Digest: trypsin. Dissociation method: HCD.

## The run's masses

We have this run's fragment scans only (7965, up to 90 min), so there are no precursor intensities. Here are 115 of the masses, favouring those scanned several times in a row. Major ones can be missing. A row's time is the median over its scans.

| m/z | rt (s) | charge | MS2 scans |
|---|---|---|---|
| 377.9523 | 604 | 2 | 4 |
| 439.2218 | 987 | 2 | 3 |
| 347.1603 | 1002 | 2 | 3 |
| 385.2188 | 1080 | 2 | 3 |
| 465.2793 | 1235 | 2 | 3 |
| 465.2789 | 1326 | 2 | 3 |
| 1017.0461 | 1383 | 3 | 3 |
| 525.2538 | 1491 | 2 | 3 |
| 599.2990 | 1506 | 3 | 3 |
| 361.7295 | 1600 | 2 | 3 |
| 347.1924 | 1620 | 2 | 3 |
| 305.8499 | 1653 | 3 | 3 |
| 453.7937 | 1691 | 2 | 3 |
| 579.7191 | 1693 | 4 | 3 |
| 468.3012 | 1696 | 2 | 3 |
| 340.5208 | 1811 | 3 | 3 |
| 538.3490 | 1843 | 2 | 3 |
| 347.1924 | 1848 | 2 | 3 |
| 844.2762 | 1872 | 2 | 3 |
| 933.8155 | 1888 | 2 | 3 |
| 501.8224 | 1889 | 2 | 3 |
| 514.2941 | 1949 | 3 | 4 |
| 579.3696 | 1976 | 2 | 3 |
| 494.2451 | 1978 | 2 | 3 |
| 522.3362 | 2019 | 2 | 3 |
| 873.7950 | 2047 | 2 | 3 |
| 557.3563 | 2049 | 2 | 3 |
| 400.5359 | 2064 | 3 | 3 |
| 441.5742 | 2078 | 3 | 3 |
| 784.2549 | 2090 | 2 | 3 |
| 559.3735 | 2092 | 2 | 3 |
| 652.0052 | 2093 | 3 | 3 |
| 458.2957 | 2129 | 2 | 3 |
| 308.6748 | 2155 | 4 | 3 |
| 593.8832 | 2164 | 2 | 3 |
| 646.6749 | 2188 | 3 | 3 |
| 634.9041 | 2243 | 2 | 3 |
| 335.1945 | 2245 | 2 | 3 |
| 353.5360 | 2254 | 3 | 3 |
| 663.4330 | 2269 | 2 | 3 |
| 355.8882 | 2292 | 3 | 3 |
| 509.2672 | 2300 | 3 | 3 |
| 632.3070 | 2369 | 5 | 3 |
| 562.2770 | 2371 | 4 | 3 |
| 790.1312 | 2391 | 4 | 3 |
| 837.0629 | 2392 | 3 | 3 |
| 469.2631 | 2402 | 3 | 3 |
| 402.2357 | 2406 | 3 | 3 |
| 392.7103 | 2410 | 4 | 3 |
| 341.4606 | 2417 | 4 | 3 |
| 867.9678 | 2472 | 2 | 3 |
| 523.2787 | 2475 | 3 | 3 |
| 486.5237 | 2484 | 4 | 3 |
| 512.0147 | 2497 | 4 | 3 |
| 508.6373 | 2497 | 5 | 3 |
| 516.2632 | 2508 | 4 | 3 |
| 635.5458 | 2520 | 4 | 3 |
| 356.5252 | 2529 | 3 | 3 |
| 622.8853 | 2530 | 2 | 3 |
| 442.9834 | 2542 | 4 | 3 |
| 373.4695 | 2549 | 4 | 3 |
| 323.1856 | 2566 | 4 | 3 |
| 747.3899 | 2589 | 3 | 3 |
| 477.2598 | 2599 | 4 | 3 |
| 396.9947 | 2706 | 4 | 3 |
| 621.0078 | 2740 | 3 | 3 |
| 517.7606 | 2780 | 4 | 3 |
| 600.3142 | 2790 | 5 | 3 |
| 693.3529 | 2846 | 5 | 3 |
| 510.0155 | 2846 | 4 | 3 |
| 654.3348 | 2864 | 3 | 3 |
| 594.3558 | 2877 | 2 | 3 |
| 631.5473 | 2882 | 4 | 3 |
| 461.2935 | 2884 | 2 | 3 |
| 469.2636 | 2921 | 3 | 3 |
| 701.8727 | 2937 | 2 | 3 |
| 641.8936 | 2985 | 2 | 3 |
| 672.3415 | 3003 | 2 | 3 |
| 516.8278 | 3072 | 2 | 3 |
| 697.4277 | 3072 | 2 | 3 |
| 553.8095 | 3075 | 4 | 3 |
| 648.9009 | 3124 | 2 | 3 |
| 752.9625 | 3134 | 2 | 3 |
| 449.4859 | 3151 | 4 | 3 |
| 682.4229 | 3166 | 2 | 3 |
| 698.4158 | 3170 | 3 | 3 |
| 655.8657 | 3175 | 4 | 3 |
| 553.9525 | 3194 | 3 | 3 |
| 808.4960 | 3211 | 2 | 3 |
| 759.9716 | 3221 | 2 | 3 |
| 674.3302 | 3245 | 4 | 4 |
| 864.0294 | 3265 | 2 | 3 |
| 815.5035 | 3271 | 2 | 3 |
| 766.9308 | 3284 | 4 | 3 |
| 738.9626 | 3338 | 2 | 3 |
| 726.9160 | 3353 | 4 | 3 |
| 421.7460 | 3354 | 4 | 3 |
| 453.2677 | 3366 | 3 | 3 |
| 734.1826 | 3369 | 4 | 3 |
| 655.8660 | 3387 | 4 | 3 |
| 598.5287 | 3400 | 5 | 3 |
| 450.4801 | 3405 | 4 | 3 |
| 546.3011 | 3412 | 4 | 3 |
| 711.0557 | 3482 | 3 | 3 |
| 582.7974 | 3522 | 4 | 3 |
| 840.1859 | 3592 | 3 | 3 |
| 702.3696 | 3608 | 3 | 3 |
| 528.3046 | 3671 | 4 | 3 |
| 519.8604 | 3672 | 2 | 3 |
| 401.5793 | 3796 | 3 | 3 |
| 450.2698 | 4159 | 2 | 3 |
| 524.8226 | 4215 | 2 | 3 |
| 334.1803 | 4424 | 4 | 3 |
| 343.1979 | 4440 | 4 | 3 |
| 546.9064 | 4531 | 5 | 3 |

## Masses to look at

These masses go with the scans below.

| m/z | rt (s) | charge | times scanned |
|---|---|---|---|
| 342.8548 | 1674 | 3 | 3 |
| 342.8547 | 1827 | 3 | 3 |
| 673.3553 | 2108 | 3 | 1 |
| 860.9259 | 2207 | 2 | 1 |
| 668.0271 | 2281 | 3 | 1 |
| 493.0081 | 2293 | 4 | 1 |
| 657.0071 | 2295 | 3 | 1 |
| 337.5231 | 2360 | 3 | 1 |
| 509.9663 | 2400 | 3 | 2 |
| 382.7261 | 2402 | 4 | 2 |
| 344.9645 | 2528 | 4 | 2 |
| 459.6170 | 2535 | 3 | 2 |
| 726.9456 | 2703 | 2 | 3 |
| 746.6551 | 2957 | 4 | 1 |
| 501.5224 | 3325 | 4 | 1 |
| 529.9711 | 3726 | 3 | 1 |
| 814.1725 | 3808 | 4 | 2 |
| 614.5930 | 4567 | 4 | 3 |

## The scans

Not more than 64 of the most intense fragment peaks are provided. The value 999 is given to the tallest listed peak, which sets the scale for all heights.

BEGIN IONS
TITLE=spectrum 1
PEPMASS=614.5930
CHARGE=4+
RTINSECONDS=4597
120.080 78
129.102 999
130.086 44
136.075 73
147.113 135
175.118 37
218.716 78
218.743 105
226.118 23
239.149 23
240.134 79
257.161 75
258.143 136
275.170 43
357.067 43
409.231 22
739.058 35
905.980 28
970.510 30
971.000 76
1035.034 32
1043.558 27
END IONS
Assigned peaks: -
Sequence: unassigned

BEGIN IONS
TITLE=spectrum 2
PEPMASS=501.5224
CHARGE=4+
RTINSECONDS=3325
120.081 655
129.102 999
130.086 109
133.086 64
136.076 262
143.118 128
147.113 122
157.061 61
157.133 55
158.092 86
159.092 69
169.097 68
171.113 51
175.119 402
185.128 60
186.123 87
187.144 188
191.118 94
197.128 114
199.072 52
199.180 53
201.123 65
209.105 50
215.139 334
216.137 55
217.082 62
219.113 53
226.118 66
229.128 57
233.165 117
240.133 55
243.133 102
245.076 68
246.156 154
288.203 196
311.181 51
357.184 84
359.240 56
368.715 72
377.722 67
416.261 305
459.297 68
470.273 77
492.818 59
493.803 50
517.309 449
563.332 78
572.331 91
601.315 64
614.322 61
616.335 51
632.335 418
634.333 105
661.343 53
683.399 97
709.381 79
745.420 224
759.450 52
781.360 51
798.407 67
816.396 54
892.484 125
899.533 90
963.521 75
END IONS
Assigned peaks:
- immonium F, 120.081
- internal-GL-CO, 143.118
- internal-LA-CO, 157.133
- y1-NH3, 158.092
- internal-GL, 171.113
- y1, 175.119
- internal-LA, 185.128
- internal-AF-CO, 191.118
- internal-DT-H2O, 199.072
- a2, 215.139
- internal-DT, 217.082
- internal-AF, 219.113
- y2-NH3, 229.128
- b2, 243.133
- internal-ED, 245.076
- y2, 246.156
- internal-GPR, 311.181
- y3, 359.240
- y4, 416.261
- y5, 517.309
- y6-H2O, 614.322
- y6, 632.335
- y7, 745.420
- y8, 892.484
- y9, 963.521
Sequence: LEDGPRPFKAFLDTGLAR [near certain, 99%]

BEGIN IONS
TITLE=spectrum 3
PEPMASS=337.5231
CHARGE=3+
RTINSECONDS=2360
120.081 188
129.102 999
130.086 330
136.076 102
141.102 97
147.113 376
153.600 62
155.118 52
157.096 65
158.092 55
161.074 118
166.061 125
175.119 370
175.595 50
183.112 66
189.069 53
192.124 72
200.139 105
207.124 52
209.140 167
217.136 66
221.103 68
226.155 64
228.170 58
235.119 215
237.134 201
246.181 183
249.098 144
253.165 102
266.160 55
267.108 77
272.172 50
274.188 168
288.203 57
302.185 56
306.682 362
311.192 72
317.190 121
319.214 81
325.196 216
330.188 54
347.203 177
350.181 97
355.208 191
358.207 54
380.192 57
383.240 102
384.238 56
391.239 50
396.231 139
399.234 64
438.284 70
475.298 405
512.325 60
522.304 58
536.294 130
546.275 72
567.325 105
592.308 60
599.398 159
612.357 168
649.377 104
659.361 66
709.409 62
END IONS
Assigned peaks:
- y1-NH3, 158.092
- a2, 161.074
- y1, 175.119
- b2, 189.069
- y5^2, 306.682
- y3, 347.203
- y6^2, 355.208
- y4, 475.298
- y5, 612.357
- y6, 709.409
Sequence: GMIPHKTAR [near certain, 99%]

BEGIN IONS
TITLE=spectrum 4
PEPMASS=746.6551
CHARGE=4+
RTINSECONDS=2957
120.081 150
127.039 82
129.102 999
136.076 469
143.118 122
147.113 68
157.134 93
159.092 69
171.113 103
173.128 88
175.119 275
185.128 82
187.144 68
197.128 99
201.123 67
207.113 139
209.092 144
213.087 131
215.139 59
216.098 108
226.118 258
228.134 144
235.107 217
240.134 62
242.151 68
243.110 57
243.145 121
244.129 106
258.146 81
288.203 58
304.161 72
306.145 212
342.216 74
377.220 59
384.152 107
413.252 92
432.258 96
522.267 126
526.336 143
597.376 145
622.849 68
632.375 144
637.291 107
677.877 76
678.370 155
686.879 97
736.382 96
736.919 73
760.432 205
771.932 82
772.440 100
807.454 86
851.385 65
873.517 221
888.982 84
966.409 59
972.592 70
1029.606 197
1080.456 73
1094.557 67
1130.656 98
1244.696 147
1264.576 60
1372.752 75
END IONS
Assigned peaks:
- immonium Y, 136.076
- internal-VA-CO, 143.118
- internal-AI-CO, 157.134
- internal-VA, 171.113
- internal-SL-CO, 173.128
- y1, 175.119
- internal-AI, 185.128
- internal-SL, 201.123
- internal-YA-CO, 207.113
- internal-PD, 213.087
- internal-NT, 216.098
- b2-NH3, 226.118
- internal-VQ, 228.134
- internal-YA, 235.107
- internal-KE-H2O, 240.134
- internal-IQ, 242.151
- internal-QN, 243.110
- b2, 243.145
- internal-KE, 258.146
- y2, 304.161
- internal-YAA, 306.145
- b3, 342.216
- internal-PDGN, 384.152
- b4, 413.252
- y3, 432.258
- b5, 526.336
- b6, 597.376
- y11^2, 622.849
- y5, 632.375
- y12-H2O^2, 677.877
- y12-NH3^2, 678.370
- y12^2, 686.879
- y6, 760.432
- y14^2, 771.932
- y14^2 isotope, 772.440
- y15^2, 807.454
- y7, 873.517
- y16^2, 888.982
- y8, 972.592
- y9, 1029.606
- b12, 1094.557
- y10, 1130.656
- y11, 1244.696
- y12, 1372.752
Sequence: NKVAIAPDGNGGIYAAVQNTGVIQSLKER [near certain, 99%]

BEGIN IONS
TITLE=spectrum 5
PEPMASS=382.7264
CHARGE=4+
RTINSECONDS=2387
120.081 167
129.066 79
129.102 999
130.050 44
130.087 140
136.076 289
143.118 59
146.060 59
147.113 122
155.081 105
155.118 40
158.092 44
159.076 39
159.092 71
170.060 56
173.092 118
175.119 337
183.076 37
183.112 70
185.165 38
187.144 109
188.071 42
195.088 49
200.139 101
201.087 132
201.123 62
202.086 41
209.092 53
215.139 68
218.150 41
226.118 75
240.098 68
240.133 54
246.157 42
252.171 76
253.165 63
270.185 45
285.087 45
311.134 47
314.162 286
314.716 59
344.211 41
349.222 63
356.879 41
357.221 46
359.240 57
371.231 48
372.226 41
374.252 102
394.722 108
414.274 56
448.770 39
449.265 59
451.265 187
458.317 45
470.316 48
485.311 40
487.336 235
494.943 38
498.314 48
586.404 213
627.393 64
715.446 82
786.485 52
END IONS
Assigned peaks:
- y1-H2O, 129.102
- y1-NH3, 130.087
- y1, 147.113
- b2-NH3, 183.112
- b2, 200.139
- y2-NH3, 201.123
- y2, 218.150
- y6-H2O^2, 349.222
- y3-NH3, 357.221
- y3, 374.252
- b4, 414.274
- y8-H2O^2, 448.770
- y8-NH3^2, 449.265
- y4-NH3, 470.316
- b5, 485.311
- y4, 487.336
- y5, 586.404
- y6, 715.446
- y7, 786.485
Sequence: AKTLAEQAEVLRAK [near certain, 99%]

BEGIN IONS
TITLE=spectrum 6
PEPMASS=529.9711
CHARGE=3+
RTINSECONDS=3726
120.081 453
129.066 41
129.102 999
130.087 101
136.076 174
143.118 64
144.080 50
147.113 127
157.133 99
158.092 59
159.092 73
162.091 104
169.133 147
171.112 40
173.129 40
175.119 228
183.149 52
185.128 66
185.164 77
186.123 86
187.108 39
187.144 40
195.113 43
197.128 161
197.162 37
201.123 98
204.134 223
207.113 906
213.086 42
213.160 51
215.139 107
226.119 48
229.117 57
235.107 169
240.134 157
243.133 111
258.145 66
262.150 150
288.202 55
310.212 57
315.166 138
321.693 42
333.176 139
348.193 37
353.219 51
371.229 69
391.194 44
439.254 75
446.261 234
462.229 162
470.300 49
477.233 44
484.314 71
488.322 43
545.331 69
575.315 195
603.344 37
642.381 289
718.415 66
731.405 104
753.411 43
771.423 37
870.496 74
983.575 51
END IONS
Assigned peaks:
- immonium F, 120.081
- y1-H2O, 129.102
- y1-NH3, 130.087
- y1, 147.113
- internal-PV-CO, 169.133
- internal-IV-CO, 185.164
- y2-H2O, 186.123
- y2-NH3, 187.108
- internal-PV, 197.128
- internal-VE-CO, 201.123
- y2, 204.134
- a2, 207.113
- internal-IV, 213.160
- internal-LE-CO, 215.139
- internal-VE, 229.117
- b2, 235.107
- internal-EK-H2O, 240.134
- internal-LE, 243.133
- internal-EK, 258.145
- internal-PVL, 310.212
- y3-H2O, 315.166
- y6^2, 321.693
- y3, 333.176
- b3, 348.193
- internal-LEK-H2O, 353.219
- internal-LEK, 371.229
- internal-IVEP, 439.254
- y4, 446.261
- internal-EKIV, 470.300
- b4, 477.233
- internal-LEKI, 484.314
- y5, 545.331
- y6, 642.381
- b6, 718.415
- y7-H2O, 753.411
- y7, 771.423
- y8, 870.496
- y9, 983.575
Sequence: SFLEKIVEPVLEGK [near certain, 99%]

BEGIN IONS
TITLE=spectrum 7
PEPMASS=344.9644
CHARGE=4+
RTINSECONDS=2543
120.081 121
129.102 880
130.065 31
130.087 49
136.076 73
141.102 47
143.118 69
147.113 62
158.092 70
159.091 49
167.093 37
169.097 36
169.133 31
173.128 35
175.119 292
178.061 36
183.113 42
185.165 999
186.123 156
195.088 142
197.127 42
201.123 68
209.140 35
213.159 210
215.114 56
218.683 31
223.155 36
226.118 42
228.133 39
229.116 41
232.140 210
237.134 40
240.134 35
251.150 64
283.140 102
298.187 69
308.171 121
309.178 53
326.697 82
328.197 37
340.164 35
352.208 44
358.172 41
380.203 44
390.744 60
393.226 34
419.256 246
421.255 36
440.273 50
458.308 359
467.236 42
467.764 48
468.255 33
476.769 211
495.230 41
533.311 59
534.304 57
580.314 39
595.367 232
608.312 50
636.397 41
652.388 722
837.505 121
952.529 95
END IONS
Assigned peaks:
- y1-NH3, 158.092
- internal-GH-CO, 167.093
- y1, 175.119
- a2, 185.165
- internal-GK, 186.123
- internal-GH, 195.088
- internal-ID-CO, 201.123
- b2, 213.159
- y2-NH3, 215.114
- internal-HL-CO, 223.155
- internal-ID, 229.116
- y2, 232.140
- internal-HL, 251.150
- y5^2, 298.187
- internal-GHL, 308.171
- y6^2, 326.697
- y3-NH3, 328.197
- internal-DGKG, 358.172
- internal-GKGH, 380.203
- y7^2, 390.744
- y8^2, 419.256
- internal-GHLL, 421.255
- y4, 458.308
- y9-H2O^2, 467.764
- y9-NH3^2, 468.255
- y9^2, 476.769
- y10^2, 533.311
- y5, 595.367
- y6, 652.388
- y8, 837.505
- y9, 952.529
Sequence: VIVIDGKGHLLGR [near certain, 99%]

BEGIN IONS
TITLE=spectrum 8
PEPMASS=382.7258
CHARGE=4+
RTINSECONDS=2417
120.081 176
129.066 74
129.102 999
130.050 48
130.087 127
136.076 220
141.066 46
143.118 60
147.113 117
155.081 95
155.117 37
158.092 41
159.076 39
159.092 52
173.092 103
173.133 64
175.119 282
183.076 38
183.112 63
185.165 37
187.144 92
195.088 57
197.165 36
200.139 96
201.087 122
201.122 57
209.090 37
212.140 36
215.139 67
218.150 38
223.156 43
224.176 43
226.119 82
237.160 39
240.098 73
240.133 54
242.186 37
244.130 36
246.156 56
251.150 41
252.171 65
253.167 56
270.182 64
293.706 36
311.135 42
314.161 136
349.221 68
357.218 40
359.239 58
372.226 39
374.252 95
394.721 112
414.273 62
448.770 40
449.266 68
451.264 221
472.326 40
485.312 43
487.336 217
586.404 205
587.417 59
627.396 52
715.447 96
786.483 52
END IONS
The same precursor as scan 5. The peaks in common include scan 5's b5, y1, y2, y3, y4, y5, y6 and y7.
Assigned peaks:
- y1-H2O, 129.102
- y1-NH3, 130.087
- y1, 147.113
- b2-NH3, 183.112
- b2, 200.139
- y2-NH3, 201.122
- y2, 218.150
- y5^2, 293.706
- y6-H2O^2, 349.221
- y3, 374.252
- b4, 414.273
- y8-H2O^2, 448.770
- y8-NH3^2, 449.266
- b5, 485.312
- y4, 487.336
- y5, 586.404
- y6, 715.447
- y7, 786.483
Sequence: AKTLAEQAEVLRAK [near certain, 99%]

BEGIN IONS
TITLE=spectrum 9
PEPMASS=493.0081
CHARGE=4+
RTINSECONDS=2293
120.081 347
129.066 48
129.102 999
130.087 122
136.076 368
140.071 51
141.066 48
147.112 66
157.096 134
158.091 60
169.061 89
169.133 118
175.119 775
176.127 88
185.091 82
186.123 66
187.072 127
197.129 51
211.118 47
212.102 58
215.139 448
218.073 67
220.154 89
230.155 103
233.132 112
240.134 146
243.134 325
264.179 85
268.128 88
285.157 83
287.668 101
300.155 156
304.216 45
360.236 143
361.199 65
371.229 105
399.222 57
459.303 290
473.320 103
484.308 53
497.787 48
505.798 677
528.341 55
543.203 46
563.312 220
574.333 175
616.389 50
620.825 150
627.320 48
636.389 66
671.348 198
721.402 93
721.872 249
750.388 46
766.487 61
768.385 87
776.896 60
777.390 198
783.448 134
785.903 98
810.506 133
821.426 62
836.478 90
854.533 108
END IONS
Assigned peaks:
- immonium F, 120.081
- internal-GV-CO, 129.102
- immonium Y, 136.076
- internal-GV, 157.096
- y1-NH3, 158.091
- internal-EG-H2O, 169.061
- y1, 175.119
- internal-GK, 186.123
- internal-EG, 187.072
- a2, 215.139
- b2, 243.134
- internal-GVQ, 285.157
- b3, 300.155
- y3, 360.236
- a4, 371.229
- b4, 399.222
- y4, 473.320
- y8^2, 505.798
- y9^2, 563.312
- y10^2, 620.825
- y5, 636.389
- y11^2, 671.348
- y12^2, 721.872
- y13-H2O^2, 776.896
- y13-NH3^2, 777.390
- y6, 783.448
- y13^2, 785.903
Sequence: IEGVQTTDDARFYLGKR [near certain, 99%]

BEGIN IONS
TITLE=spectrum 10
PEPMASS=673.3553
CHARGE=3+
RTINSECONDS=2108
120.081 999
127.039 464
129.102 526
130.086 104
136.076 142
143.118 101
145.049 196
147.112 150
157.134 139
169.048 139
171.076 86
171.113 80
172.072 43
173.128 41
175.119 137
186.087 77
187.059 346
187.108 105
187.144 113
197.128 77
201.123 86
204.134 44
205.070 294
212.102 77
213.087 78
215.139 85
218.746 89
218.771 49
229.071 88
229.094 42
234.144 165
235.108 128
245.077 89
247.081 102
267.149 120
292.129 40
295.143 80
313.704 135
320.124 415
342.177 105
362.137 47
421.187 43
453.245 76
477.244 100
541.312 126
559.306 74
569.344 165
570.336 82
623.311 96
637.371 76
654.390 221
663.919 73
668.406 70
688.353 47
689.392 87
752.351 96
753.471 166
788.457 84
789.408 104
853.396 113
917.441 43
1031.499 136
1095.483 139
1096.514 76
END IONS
Assigned peaks:
- y1-H2O, 129.102
- y1-NH3, 130.086
- y1, 147.112
- a2, 157.134
- y2, 234.144
- b5, 541.312
- y5-CH4SO, 559.306
- y5, 623.311
- b6-NH3, 637.371
- b6, 654.390
- y6-CH4SO, 688.353
- y6, 752.351
- b7, 753.471
- y7, 853.396
- y11-CH4SO, 1031.499
- y11, 1095.483
Sequence: AIKNNLVVAGGGATEM[Oxidation]ELSK [very likely, 90%]

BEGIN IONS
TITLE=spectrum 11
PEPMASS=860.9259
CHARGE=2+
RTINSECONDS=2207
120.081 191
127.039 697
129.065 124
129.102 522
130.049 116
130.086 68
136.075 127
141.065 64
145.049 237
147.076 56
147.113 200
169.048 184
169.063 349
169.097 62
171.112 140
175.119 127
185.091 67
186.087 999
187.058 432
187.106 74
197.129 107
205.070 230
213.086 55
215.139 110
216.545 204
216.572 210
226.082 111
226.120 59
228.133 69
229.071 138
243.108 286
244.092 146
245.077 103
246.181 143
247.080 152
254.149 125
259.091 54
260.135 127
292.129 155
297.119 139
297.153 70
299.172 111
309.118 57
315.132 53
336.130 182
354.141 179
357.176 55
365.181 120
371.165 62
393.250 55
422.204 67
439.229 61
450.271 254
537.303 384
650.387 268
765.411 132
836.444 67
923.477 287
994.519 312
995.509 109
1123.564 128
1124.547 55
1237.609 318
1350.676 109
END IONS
Assigned peaks:
- immonium F, 120.081
- y1-H2O, 129.102
- y1-NH3, 130.086
- y1, 147.113
- b2-NH3, 169.063
- b2, 186.087
- b3-NH3, 226.082
- internal-IN, 228.133
- b3, 243.108
- internal-NE, 244.092
- y2, 246.181
- internal-SGF, 292.129
- internal-NEA-H2O, 297.119
- internal-GQI, 299.172
- internal-NEA, 315.132
- b4-NH3, 354.141
- internal-INE, 357.176
- b4, 371.165
- y3, 393.250
- y4, 450.271
- y5, 537.303
- y6, 650.387
- y7, 765.411
- y8, 836.444
- y9, 923.477
- y10, 994.519
- y11, 1123.564
- y12, 1237.609
- y13, 1350.676
Sequence: GQGQINEASADISGFVK [near certain, 99%]

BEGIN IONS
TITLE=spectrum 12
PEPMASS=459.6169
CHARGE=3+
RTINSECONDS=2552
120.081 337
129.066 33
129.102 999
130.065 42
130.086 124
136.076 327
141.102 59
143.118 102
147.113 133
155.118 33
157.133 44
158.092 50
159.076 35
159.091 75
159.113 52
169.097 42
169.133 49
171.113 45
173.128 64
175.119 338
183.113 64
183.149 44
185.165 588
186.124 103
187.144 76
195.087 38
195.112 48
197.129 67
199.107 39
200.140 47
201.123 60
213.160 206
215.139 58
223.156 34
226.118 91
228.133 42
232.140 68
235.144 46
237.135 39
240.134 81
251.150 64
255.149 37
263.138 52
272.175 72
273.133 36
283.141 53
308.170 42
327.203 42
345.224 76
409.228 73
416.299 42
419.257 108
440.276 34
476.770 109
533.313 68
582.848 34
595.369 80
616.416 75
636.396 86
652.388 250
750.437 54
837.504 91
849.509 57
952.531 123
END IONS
Same neutral mass as scan 7, in a different charge state and at about the same time. Recurring here: that scan's y2, y5, y6, y8, y8^2, y9, y9^2 and y10^2.
Assigned peaks:
- y1-NH3, 158.092
- y1, 175.119
- a2, 185.165
- b2, 213.160
- y2, 232.140
- internal-GHL, 308.170
- y3, 345.224
- y8^2, 419.257
- y9^2, 476.770
- y10^2, 533.313
- y11^2, 582.848
- y5, 595.369
- y6, 652.388
- y8, 837.504
- y9, 952.531
Sequence: VIVIDGKGHLLGR [near certain, 99%]

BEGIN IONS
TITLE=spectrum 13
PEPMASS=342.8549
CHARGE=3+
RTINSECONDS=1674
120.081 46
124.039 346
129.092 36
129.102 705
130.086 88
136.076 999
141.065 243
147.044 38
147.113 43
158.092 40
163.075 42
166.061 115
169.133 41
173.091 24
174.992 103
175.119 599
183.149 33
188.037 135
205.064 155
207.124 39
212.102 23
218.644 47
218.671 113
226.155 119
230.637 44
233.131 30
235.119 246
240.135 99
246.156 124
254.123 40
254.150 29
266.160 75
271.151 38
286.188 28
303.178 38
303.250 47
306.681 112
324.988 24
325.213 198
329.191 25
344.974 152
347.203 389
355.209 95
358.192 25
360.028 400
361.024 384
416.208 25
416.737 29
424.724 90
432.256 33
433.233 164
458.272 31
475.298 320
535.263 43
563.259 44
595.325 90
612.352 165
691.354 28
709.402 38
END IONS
Relative to scan 3, the neutral mass is about 16.00 Da heavier. Recurring here: scan 3's y1, y3, y4, y5, y5^2 and y6^2. Shifted by that mass: that scan's b2 to 205.064.
Assigned peaks:
- b2-CH4SO, 141.065
- y1-NH3, 158.092
- y1, 175.119
- b2, 205.064
- y2, 246.156
- b3-CH4SO, 254.150
- y5^2, 306.681
- y3-H2O, 329.191
- y3, 347.203
- y6^2, 355.209
- y4-NH3, 458.272
- y4, 475.298
- y5-NH3, 595.325
- y5, 612.352
Sequence: GM[Oxidation]IPHKTAR [near certain, 99%]

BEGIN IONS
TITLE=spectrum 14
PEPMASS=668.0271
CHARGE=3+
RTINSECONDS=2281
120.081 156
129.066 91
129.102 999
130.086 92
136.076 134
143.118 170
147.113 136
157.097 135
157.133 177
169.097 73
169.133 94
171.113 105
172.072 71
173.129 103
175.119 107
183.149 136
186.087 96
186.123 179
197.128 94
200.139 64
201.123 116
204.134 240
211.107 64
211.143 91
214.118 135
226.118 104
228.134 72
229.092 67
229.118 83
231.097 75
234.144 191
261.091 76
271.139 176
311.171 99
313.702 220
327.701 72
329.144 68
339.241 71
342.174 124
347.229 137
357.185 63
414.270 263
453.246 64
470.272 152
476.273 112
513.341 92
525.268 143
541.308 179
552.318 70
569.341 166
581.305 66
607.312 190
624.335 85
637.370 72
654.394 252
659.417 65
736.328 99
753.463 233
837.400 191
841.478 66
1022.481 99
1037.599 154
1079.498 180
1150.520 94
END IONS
Against scan 10, this peptide measures about 15.98 Da lighter. Shared peaks include scan 10's b5, b6, b7, y1 and y2. Shifted by that mass: scan 10's y5 to 607.312, y7 to 837.400, y11 to 1079.498.
Assigned peaks:
- y1-H2O, 129.102
- y1-NH3, 130.086
- y1, 147.113
- a2, 157.133
- internal-GGG, 172.072
- internal-AGG, 186.087
- internal-VAG, 228.134
- y2, 234.144
- b6^2, 327.701
- y3, 347.229
- internal-IKNN, 470.272
- y4, 476.273
- b5, 541.308
- y5, 607.312
- b6-NH3, 637.370
- b6, 654.394
- b7, 753.463
- y7, 837.400
- y10, 1022.481
- b11, 1037.599
- y11, 1079.498
Sequence: AIKNNLVVAGGGATEMELSK [near certain, 99%]

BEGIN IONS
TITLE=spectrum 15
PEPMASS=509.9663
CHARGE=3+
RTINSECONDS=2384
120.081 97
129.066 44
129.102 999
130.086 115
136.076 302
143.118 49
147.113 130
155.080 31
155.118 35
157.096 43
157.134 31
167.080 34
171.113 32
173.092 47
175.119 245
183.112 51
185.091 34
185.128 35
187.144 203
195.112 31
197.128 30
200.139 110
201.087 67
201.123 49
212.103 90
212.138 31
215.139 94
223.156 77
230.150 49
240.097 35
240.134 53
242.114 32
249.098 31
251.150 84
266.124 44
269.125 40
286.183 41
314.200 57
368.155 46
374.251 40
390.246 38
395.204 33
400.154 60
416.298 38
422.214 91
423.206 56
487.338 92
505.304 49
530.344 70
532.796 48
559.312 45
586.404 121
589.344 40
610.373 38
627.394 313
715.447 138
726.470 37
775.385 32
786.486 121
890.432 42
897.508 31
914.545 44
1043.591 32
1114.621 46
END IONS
The same neutral mass as scan 5, in a different charge state and at about the same time. Recurring here: scan 5's b2, y1, y3, y4, y5, y6 and y7.
Assigned peaks:
- y1-H2O, 129.102
- y1-NH3, 130.086
- y1, 147.113
- b2-NH3, 183.112
- b2, 200.139
- y2-NH3, 201.123
- y3, 374.251
- y4, 487.338
- y5, 586.404
- y6, 715.447
- y7, 786.486
- y8-NH3, 897.508
- y8, 914.545
- y9, 1043.591
- y10, 1114.621
Sequence: AKTLAEQAEVLRAK [near certain, 99%]
Likely also present: HQGVM[Oxidation]VGM[Oxidation]GQKDSYVGDEAQSKR (5+, m/z 508.64): y1 175.119, b2 266.124, y3 390.246, b4 422.214, y5 589.344, y8 890.432

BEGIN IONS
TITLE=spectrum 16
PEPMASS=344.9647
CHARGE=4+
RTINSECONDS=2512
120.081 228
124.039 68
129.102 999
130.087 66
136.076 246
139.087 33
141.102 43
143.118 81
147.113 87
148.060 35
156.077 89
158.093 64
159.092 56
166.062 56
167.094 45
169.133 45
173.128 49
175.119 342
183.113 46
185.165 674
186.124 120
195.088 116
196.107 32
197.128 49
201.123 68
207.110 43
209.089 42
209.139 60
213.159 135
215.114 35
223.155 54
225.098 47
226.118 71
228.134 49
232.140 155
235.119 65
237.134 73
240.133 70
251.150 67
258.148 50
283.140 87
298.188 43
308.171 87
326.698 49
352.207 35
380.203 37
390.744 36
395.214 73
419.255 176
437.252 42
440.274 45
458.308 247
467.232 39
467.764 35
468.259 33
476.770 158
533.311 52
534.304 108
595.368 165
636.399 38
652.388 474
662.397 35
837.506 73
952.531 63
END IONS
Same neutral mass as scan 12, at another charge. The peaks in common include that scan's y2, y5, y6, y8, y8^2, y9, y9^2 and y10^2.
Assigned peaks:
- y1-NH3, 158.093
- internal-GH-CO, 167.094
- y1, 175.119
- a2, 185.165
- internal-GK, 186.124
- internal-GH, 195.088
- b2, 213.159
- y2-NH3, 215.114
- internal-HL-CO, 223.155
- y2, 232.140
- internal-HL, 251.150
- y5^2, 298.188
- internal-GHL, 308.171
- y6^2, 326.698
- internal-GKGH, 380.203
- y7^2, 390.744
- y8^2, 419.255
- y4, 458.308
- y9-H2O^2, 467.764
- y9-NH3^2, 468.259
- y9^2, 476.770
- y10^2, 533.311
- y5, 595.368
- y6, 652.388
- y8, 837.506
- y9, 952.531
Sequence: VIVIDGKGHLLGR [near certain, 99%]

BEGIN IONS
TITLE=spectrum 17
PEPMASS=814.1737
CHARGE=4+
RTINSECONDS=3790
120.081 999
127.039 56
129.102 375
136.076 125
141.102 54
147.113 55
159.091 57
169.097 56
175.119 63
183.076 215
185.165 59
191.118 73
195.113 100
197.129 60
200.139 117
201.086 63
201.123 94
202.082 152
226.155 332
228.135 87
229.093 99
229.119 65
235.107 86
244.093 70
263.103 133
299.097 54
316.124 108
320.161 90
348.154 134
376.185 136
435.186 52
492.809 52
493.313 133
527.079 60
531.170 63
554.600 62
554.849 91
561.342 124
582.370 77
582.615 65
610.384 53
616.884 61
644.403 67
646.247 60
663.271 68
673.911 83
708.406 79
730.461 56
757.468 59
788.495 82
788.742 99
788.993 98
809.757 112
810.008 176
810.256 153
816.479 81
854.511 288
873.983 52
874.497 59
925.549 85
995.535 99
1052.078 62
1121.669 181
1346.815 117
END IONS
Assigned peaks:
- immonium F, 120.081
- y1-H2O, 129.102
- internal-AP-CO, 141.102
- y1, 147.113
- internal-AP, 169.097
- b2-H2O, 183.076
- internal-PP, 195.113
- internal-PV, 197.129
- internal-NI-CO, 200.139
- b2, 201.086
- internal-DL-CO, 201.123
- internal-SN, 202.082
- internal-PK, 226.155
- internal-NI, 228.135
- internal-NN, 229.093
- internal-DL, 229.119
- internal-FS, 235.107
- internal-NE, 244.093
- internal-FD, 263.103
- internal-SNN, 316.124
- a3, 320.161
- b3, 348.154
- internal-IFD, 376.185
- b4, 435.186
- internal-PKPVA, 493.313
- y10^2, 561.342
- b6-NH3, 646.247
- b6, 663.271
- y12^2, 673.911
- internal-PPKEQK, 708.406
- y13^2, 730.461
- y6, 757.468
- y15^2, 816.479
- y7, 854.511
- y16^2, 873.983
- y8, 925.549
- y18^2, 995.535
- y19^2, 1052.078
- y10, 1121.669
- y12, 1346.815
Sequence: [Acetyl]-SAFSNNIFDLLNEDGDIPKPVAPPKEQKK [near certain, 99%]

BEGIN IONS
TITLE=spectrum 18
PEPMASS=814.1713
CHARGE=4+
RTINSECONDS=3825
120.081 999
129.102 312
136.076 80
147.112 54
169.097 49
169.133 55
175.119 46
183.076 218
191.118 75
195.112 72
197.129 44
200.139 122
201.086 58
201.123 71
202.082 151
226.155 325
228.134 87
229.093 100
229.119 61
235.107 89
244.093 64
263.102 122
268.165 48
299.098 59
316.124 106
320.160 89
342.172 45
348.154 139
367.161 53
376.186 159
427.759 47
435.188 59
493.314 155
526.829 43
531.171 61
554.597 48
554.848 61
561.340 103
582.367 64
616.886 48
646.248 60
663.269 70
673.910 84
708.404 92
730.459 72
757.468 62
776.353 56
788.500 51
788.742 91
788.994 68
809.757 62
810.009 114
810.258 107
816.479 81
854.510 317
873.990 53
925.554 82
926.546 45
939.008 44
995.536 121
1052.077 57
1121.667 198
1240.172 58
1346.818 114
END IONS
Same precursor as scan 17. Recurring here: that scan's y10^2, y12, y12^2, y13^2, y15^2, y16^2, y18^2 and y19^2.
Assigned peaks:
- immonium F, 120.081
- y1-H2O, 129.102
- y1, 147.112
- internal-AP, 169.097
- internal-PV-CO, 169.133
- b2-H2O, 183.076
- internal-PP, 195.112
- internal-PV, 197.129
- internal-NI-CO, 200.139
- b2, 201.086
- internal-DL-CO, 201.123
- internal-SN, 202.082
- internal-PK, 226.155
- internal-NI, 228.134
- internal-NN, 229.093
- internal-DL, 229.119
- internal-FS, 235.107
- internal-NE, 244.093
- internal-FD, 263.102
- internal-PVA, 268.165
- internal-SNN, 316.124
- a3, 320.160
- b3, 348.154
- internal-IFD, 376.186
- y7^2, 427.759
- b4, 435.188
- internal-PKPVA, 493.314
- y10^2, 561.340
- b6-NH3, 646.248
- b6, 663.269
- y12^2, 673.910
- internal-PPKEQK, 708.404
- y13^2, 730.459
- y6, 757.468
- b7, 776.353
- y15^2, 816.479
- y7, 854.510
- y16^2, 873.990
- y8, 925.554
- y18^2, 995.536
- y19^2, 1052.077
- y10, 1121.667
- y12, 1346.818
Sequence: [Acetyl]-SAFSNNIFDLLNEDGDIPKPVAPPKEQKK [near certain, 99%]

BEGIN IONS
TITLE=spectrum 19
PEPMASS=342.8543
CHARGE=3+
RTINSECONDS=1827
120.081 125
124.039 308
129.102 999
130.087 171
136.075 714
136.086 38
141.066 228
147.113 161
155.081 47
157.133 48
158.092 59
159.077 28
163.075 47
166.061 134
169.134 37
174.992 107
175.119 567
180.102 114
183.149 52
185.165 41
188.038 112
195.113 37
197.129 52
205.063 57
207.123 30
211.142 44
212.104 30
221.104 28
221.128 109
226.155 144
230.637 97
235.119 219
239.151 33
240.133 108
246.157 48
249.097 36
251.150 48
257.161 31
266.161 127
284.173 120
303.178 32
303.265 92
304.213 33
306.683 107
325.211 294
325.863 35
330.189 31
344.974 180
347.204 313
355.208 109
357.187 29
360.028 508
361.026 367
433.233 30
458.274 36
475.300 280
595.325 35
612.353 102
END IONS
Same precursor as scan 13, but 3 min later. The peaks in common include scan 13's b2, y1, y2, y3, y4, y5, y5^2 and y6^2.
Assigned peaks:
- b2-CH4SO, 141.066
- y1-NH3, 158.092
- y1, 175.119
- b2, 205.063
- y2, 246.157
- y5^2, 306.683
- y3, 347.204
- y6^2, 355.208
- y4-NH3, 458.274
- y4, 475.300
- y5-NH3, 595.325
- y5, 612.353
Sequence: GM[Oxidation]IPHKTAR [near certain, 99%]

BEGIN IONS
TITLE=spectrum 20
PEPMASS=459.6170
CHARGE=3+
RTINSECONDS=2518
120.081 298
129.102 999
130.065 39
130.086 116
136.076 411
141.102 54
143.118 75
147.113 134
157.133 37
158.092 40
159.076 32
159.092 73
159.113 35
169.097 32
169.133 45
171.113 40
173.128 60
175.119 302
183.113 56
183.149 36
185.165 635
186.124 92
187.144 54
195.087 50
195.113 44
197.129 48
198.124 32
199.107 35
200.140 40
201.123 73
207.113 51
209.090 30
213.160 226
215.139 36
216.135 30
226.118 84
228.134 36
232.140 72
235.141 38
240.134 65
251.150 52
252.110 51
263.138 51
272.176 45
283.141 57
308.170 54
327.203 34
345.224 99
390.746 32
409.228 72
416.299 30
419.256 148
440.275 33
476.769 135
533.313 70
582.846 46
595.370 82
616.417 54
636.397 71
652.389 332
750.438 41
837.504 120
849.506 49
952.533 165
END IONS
Same precursor as scan 12. The peaks in common include scan 12's y5, y6, y8, y8^2, y9, y9^2, y10^2 and y11^2.
Assigned peaks:
- y1-NH3, 158.092
- y1, 175.119
- a2, 185.165
- b2, 213.160
- y2, 232.140
- internal-GHL, 308.170
- y3, 345.224
- y7^2, 390.746
- y8^2, 419.256
- y9^2, 476.769
- y10^2, 533.313
- y11^2, 582.846
- y5, 595.370
- y6, 652.389
- y8, 837.504
- y9, 952.533
Sequence: VIVIDGKGHLLGR [near certain, 99%]

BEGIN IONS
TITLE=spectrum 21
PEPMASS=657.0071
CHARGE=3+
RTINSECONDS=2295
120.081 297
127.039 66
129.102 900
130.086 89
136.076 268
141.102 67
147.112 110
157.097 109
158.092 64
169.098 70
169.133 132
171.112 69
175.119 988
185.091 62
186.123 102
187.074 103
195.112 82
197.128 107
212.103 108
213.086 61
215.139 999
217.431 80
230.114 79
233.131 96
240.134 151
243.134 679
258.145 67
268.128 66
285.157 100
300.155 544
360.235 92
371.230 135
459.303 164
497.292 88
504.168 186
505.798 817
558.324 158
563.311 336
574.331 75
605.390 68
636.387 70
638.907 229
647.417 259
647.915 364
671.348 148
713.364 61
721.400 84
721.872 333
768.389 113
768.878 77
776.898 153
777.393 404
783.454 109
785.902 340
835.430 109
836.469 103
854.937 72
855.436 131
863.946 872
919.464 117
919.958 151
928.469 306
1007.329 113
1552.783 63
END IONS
Same neutral mass as scan 9, in a different charge state and at about the same time. Recurring here: scan 9's y3, y5, y6, y8^2, y9^2, y11^2, y12^2 and y13^2.
Assigned peaks:
- immonium F, 120.081
- internal-GV-CO, 129.102
- immonium Y, 136.076
- internal-GV, 157.097
- y1-NH3, 158.092
- internal-LG, 171.112
- y1, 175.119
- internal-GK, 186.123
- internal-QT-H2O, 212.103
- a2, 215.139
- internal-QT, 230.114
- b2, 243.134
- internal-GVQ, 285.157
- b3, 300.155
- y3, 360.235
- y8^2, 505.798
- y9^2, 563.311
- y5, 636.387
- y11^2, 671.348
- y12-NH3^2, 713.364
- y12^2, 721.872
- y13-H2O^2, 776.898
- y13-NH3^2, 777.393
- y6, 783.454
- y13^2, 785.902
- y14^2, 835.430
- y15-H2O^2, 854.937
- y15-NH3^2, 855.436
- y15^2, 863.946
- y16-H2O^2, 919.464
- y16-NH3^2, 919.958
- y16^2, 928.469
- y13-H2O, 1552.783
Sequence: IEGVQTTDDARFYLGKR [near certain, 99%]

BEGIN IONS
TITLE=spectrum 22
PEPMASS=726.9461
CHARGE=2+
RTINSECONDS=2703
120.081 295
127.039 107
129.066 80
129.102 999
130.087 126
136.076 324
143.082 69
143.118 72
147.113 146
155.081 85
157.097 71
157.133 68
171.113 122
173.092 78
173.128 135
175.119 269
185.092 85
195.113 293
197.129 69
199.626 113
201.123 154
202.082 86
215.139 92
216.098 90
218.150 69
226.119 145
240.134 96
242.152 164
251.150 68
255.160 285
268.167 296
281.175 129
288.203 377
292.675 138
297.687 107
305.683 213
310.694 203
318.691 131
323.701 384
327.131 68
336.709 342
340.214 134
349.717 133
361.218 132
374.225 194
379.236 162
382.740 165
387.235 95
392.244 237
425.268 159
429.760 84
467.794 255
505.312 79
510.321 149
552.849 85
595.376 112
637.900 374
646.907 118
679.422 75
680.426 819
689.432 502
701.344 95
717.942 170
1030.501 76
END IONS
Assigned peaks: -
Sequence: none found

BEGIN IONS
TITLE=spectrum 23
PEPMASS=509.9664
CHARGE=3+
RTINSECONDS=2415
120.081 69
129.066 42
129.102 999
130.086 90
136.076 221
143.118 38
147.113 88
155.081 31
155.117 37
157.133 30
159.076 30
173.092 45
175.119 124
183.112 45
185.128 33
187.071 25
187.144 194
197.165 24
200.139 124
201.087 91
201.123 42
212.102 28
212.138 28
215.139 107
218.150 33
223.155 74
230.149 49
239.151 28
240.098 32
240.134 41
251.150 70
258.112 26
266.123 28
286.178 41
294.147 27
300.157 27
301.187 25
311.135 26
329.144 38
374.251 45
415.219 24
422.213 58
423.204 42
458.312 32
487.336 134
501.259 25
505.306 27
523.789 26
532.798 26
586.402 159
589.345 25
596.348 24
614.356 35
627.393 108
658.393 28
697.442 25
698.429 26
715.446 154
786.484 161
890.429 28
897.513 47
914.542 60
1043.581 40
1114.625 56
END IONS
Same precursor as scan 15. Shared peaks include scan 15's y3, y4, y5, y6, y7, y8, y9 and y10.
Assigned peaks:
- y1-H2O, 129.102
- y1-NH3, 130.086
- y1, 147.113
- b2-NH3, 183.112
- b2, 200.139
- y2-NH3, 201.123
- y2, 218.150
- internal-TLA, 286.178
- internal-AEV, 300.157
- b3, 301.187
- internal-AEQ-H2O, 311.135
- internal-AEQ, 329.144
- y3, 374.251
- internal-TLAE, 415.219
- y4, 487.336
- y5, 586.402
- b6, 614.356
- y6-H2O, 697.442
- y6, 715.446
- y7, 786.484
- y8-NH3, 897.513
- y8, 914.542
- y9, 1043.581
- y10, 1114.625
Sequence: AKTLAEQAEVLRAK [near certain, 99%]

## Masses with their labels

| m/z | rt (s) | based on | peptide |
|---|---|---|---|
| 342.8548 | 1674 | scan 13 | GM[Oxidation]IPHKTAR |
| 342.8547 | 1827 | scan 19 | GM[Oxidation]IPHKTAR |
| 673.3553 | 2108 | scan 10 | AIKNNLVVAGGGATEM[Oxidation]ELSK |
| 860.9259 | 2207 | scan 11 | GQGQINEASADISGFVK |
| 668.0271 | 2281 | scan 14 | AIKNNLVVAGGGATEMELSK |
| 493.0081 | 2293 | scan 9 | IEGVQTTDDARFYLGKR |
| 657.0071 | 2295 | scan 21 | IEGVQTTDDARFYLGKR |
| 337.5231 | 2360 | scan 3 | GMIPHKTAR |
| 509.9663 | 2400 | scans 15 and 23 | AKTLAEQAEVLRAK |
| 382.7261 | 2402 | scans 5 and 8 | AKTLAEQAEVLRAK |
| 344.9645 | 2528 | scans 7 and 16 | VIVIDGKGHLLGR |
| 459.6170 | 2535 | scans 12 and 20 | VIVIDGKGHLLGR |
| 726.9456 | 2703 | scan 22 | no label |
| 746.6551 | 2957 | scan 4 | NKVAIAPDGNGGIYAAVQNTGVIQSLKER |
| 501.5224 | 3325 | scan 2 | LEDGPRPFKAFLDTGLAR |
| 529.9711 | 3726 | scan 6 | SFLEKIVEPVLEGK |
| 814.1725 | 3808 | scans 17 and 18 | [Acetyl]-SAFSNNIFDLLNEDGDIPKPVAPPKEQKK |
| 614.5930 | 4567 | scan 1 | no label |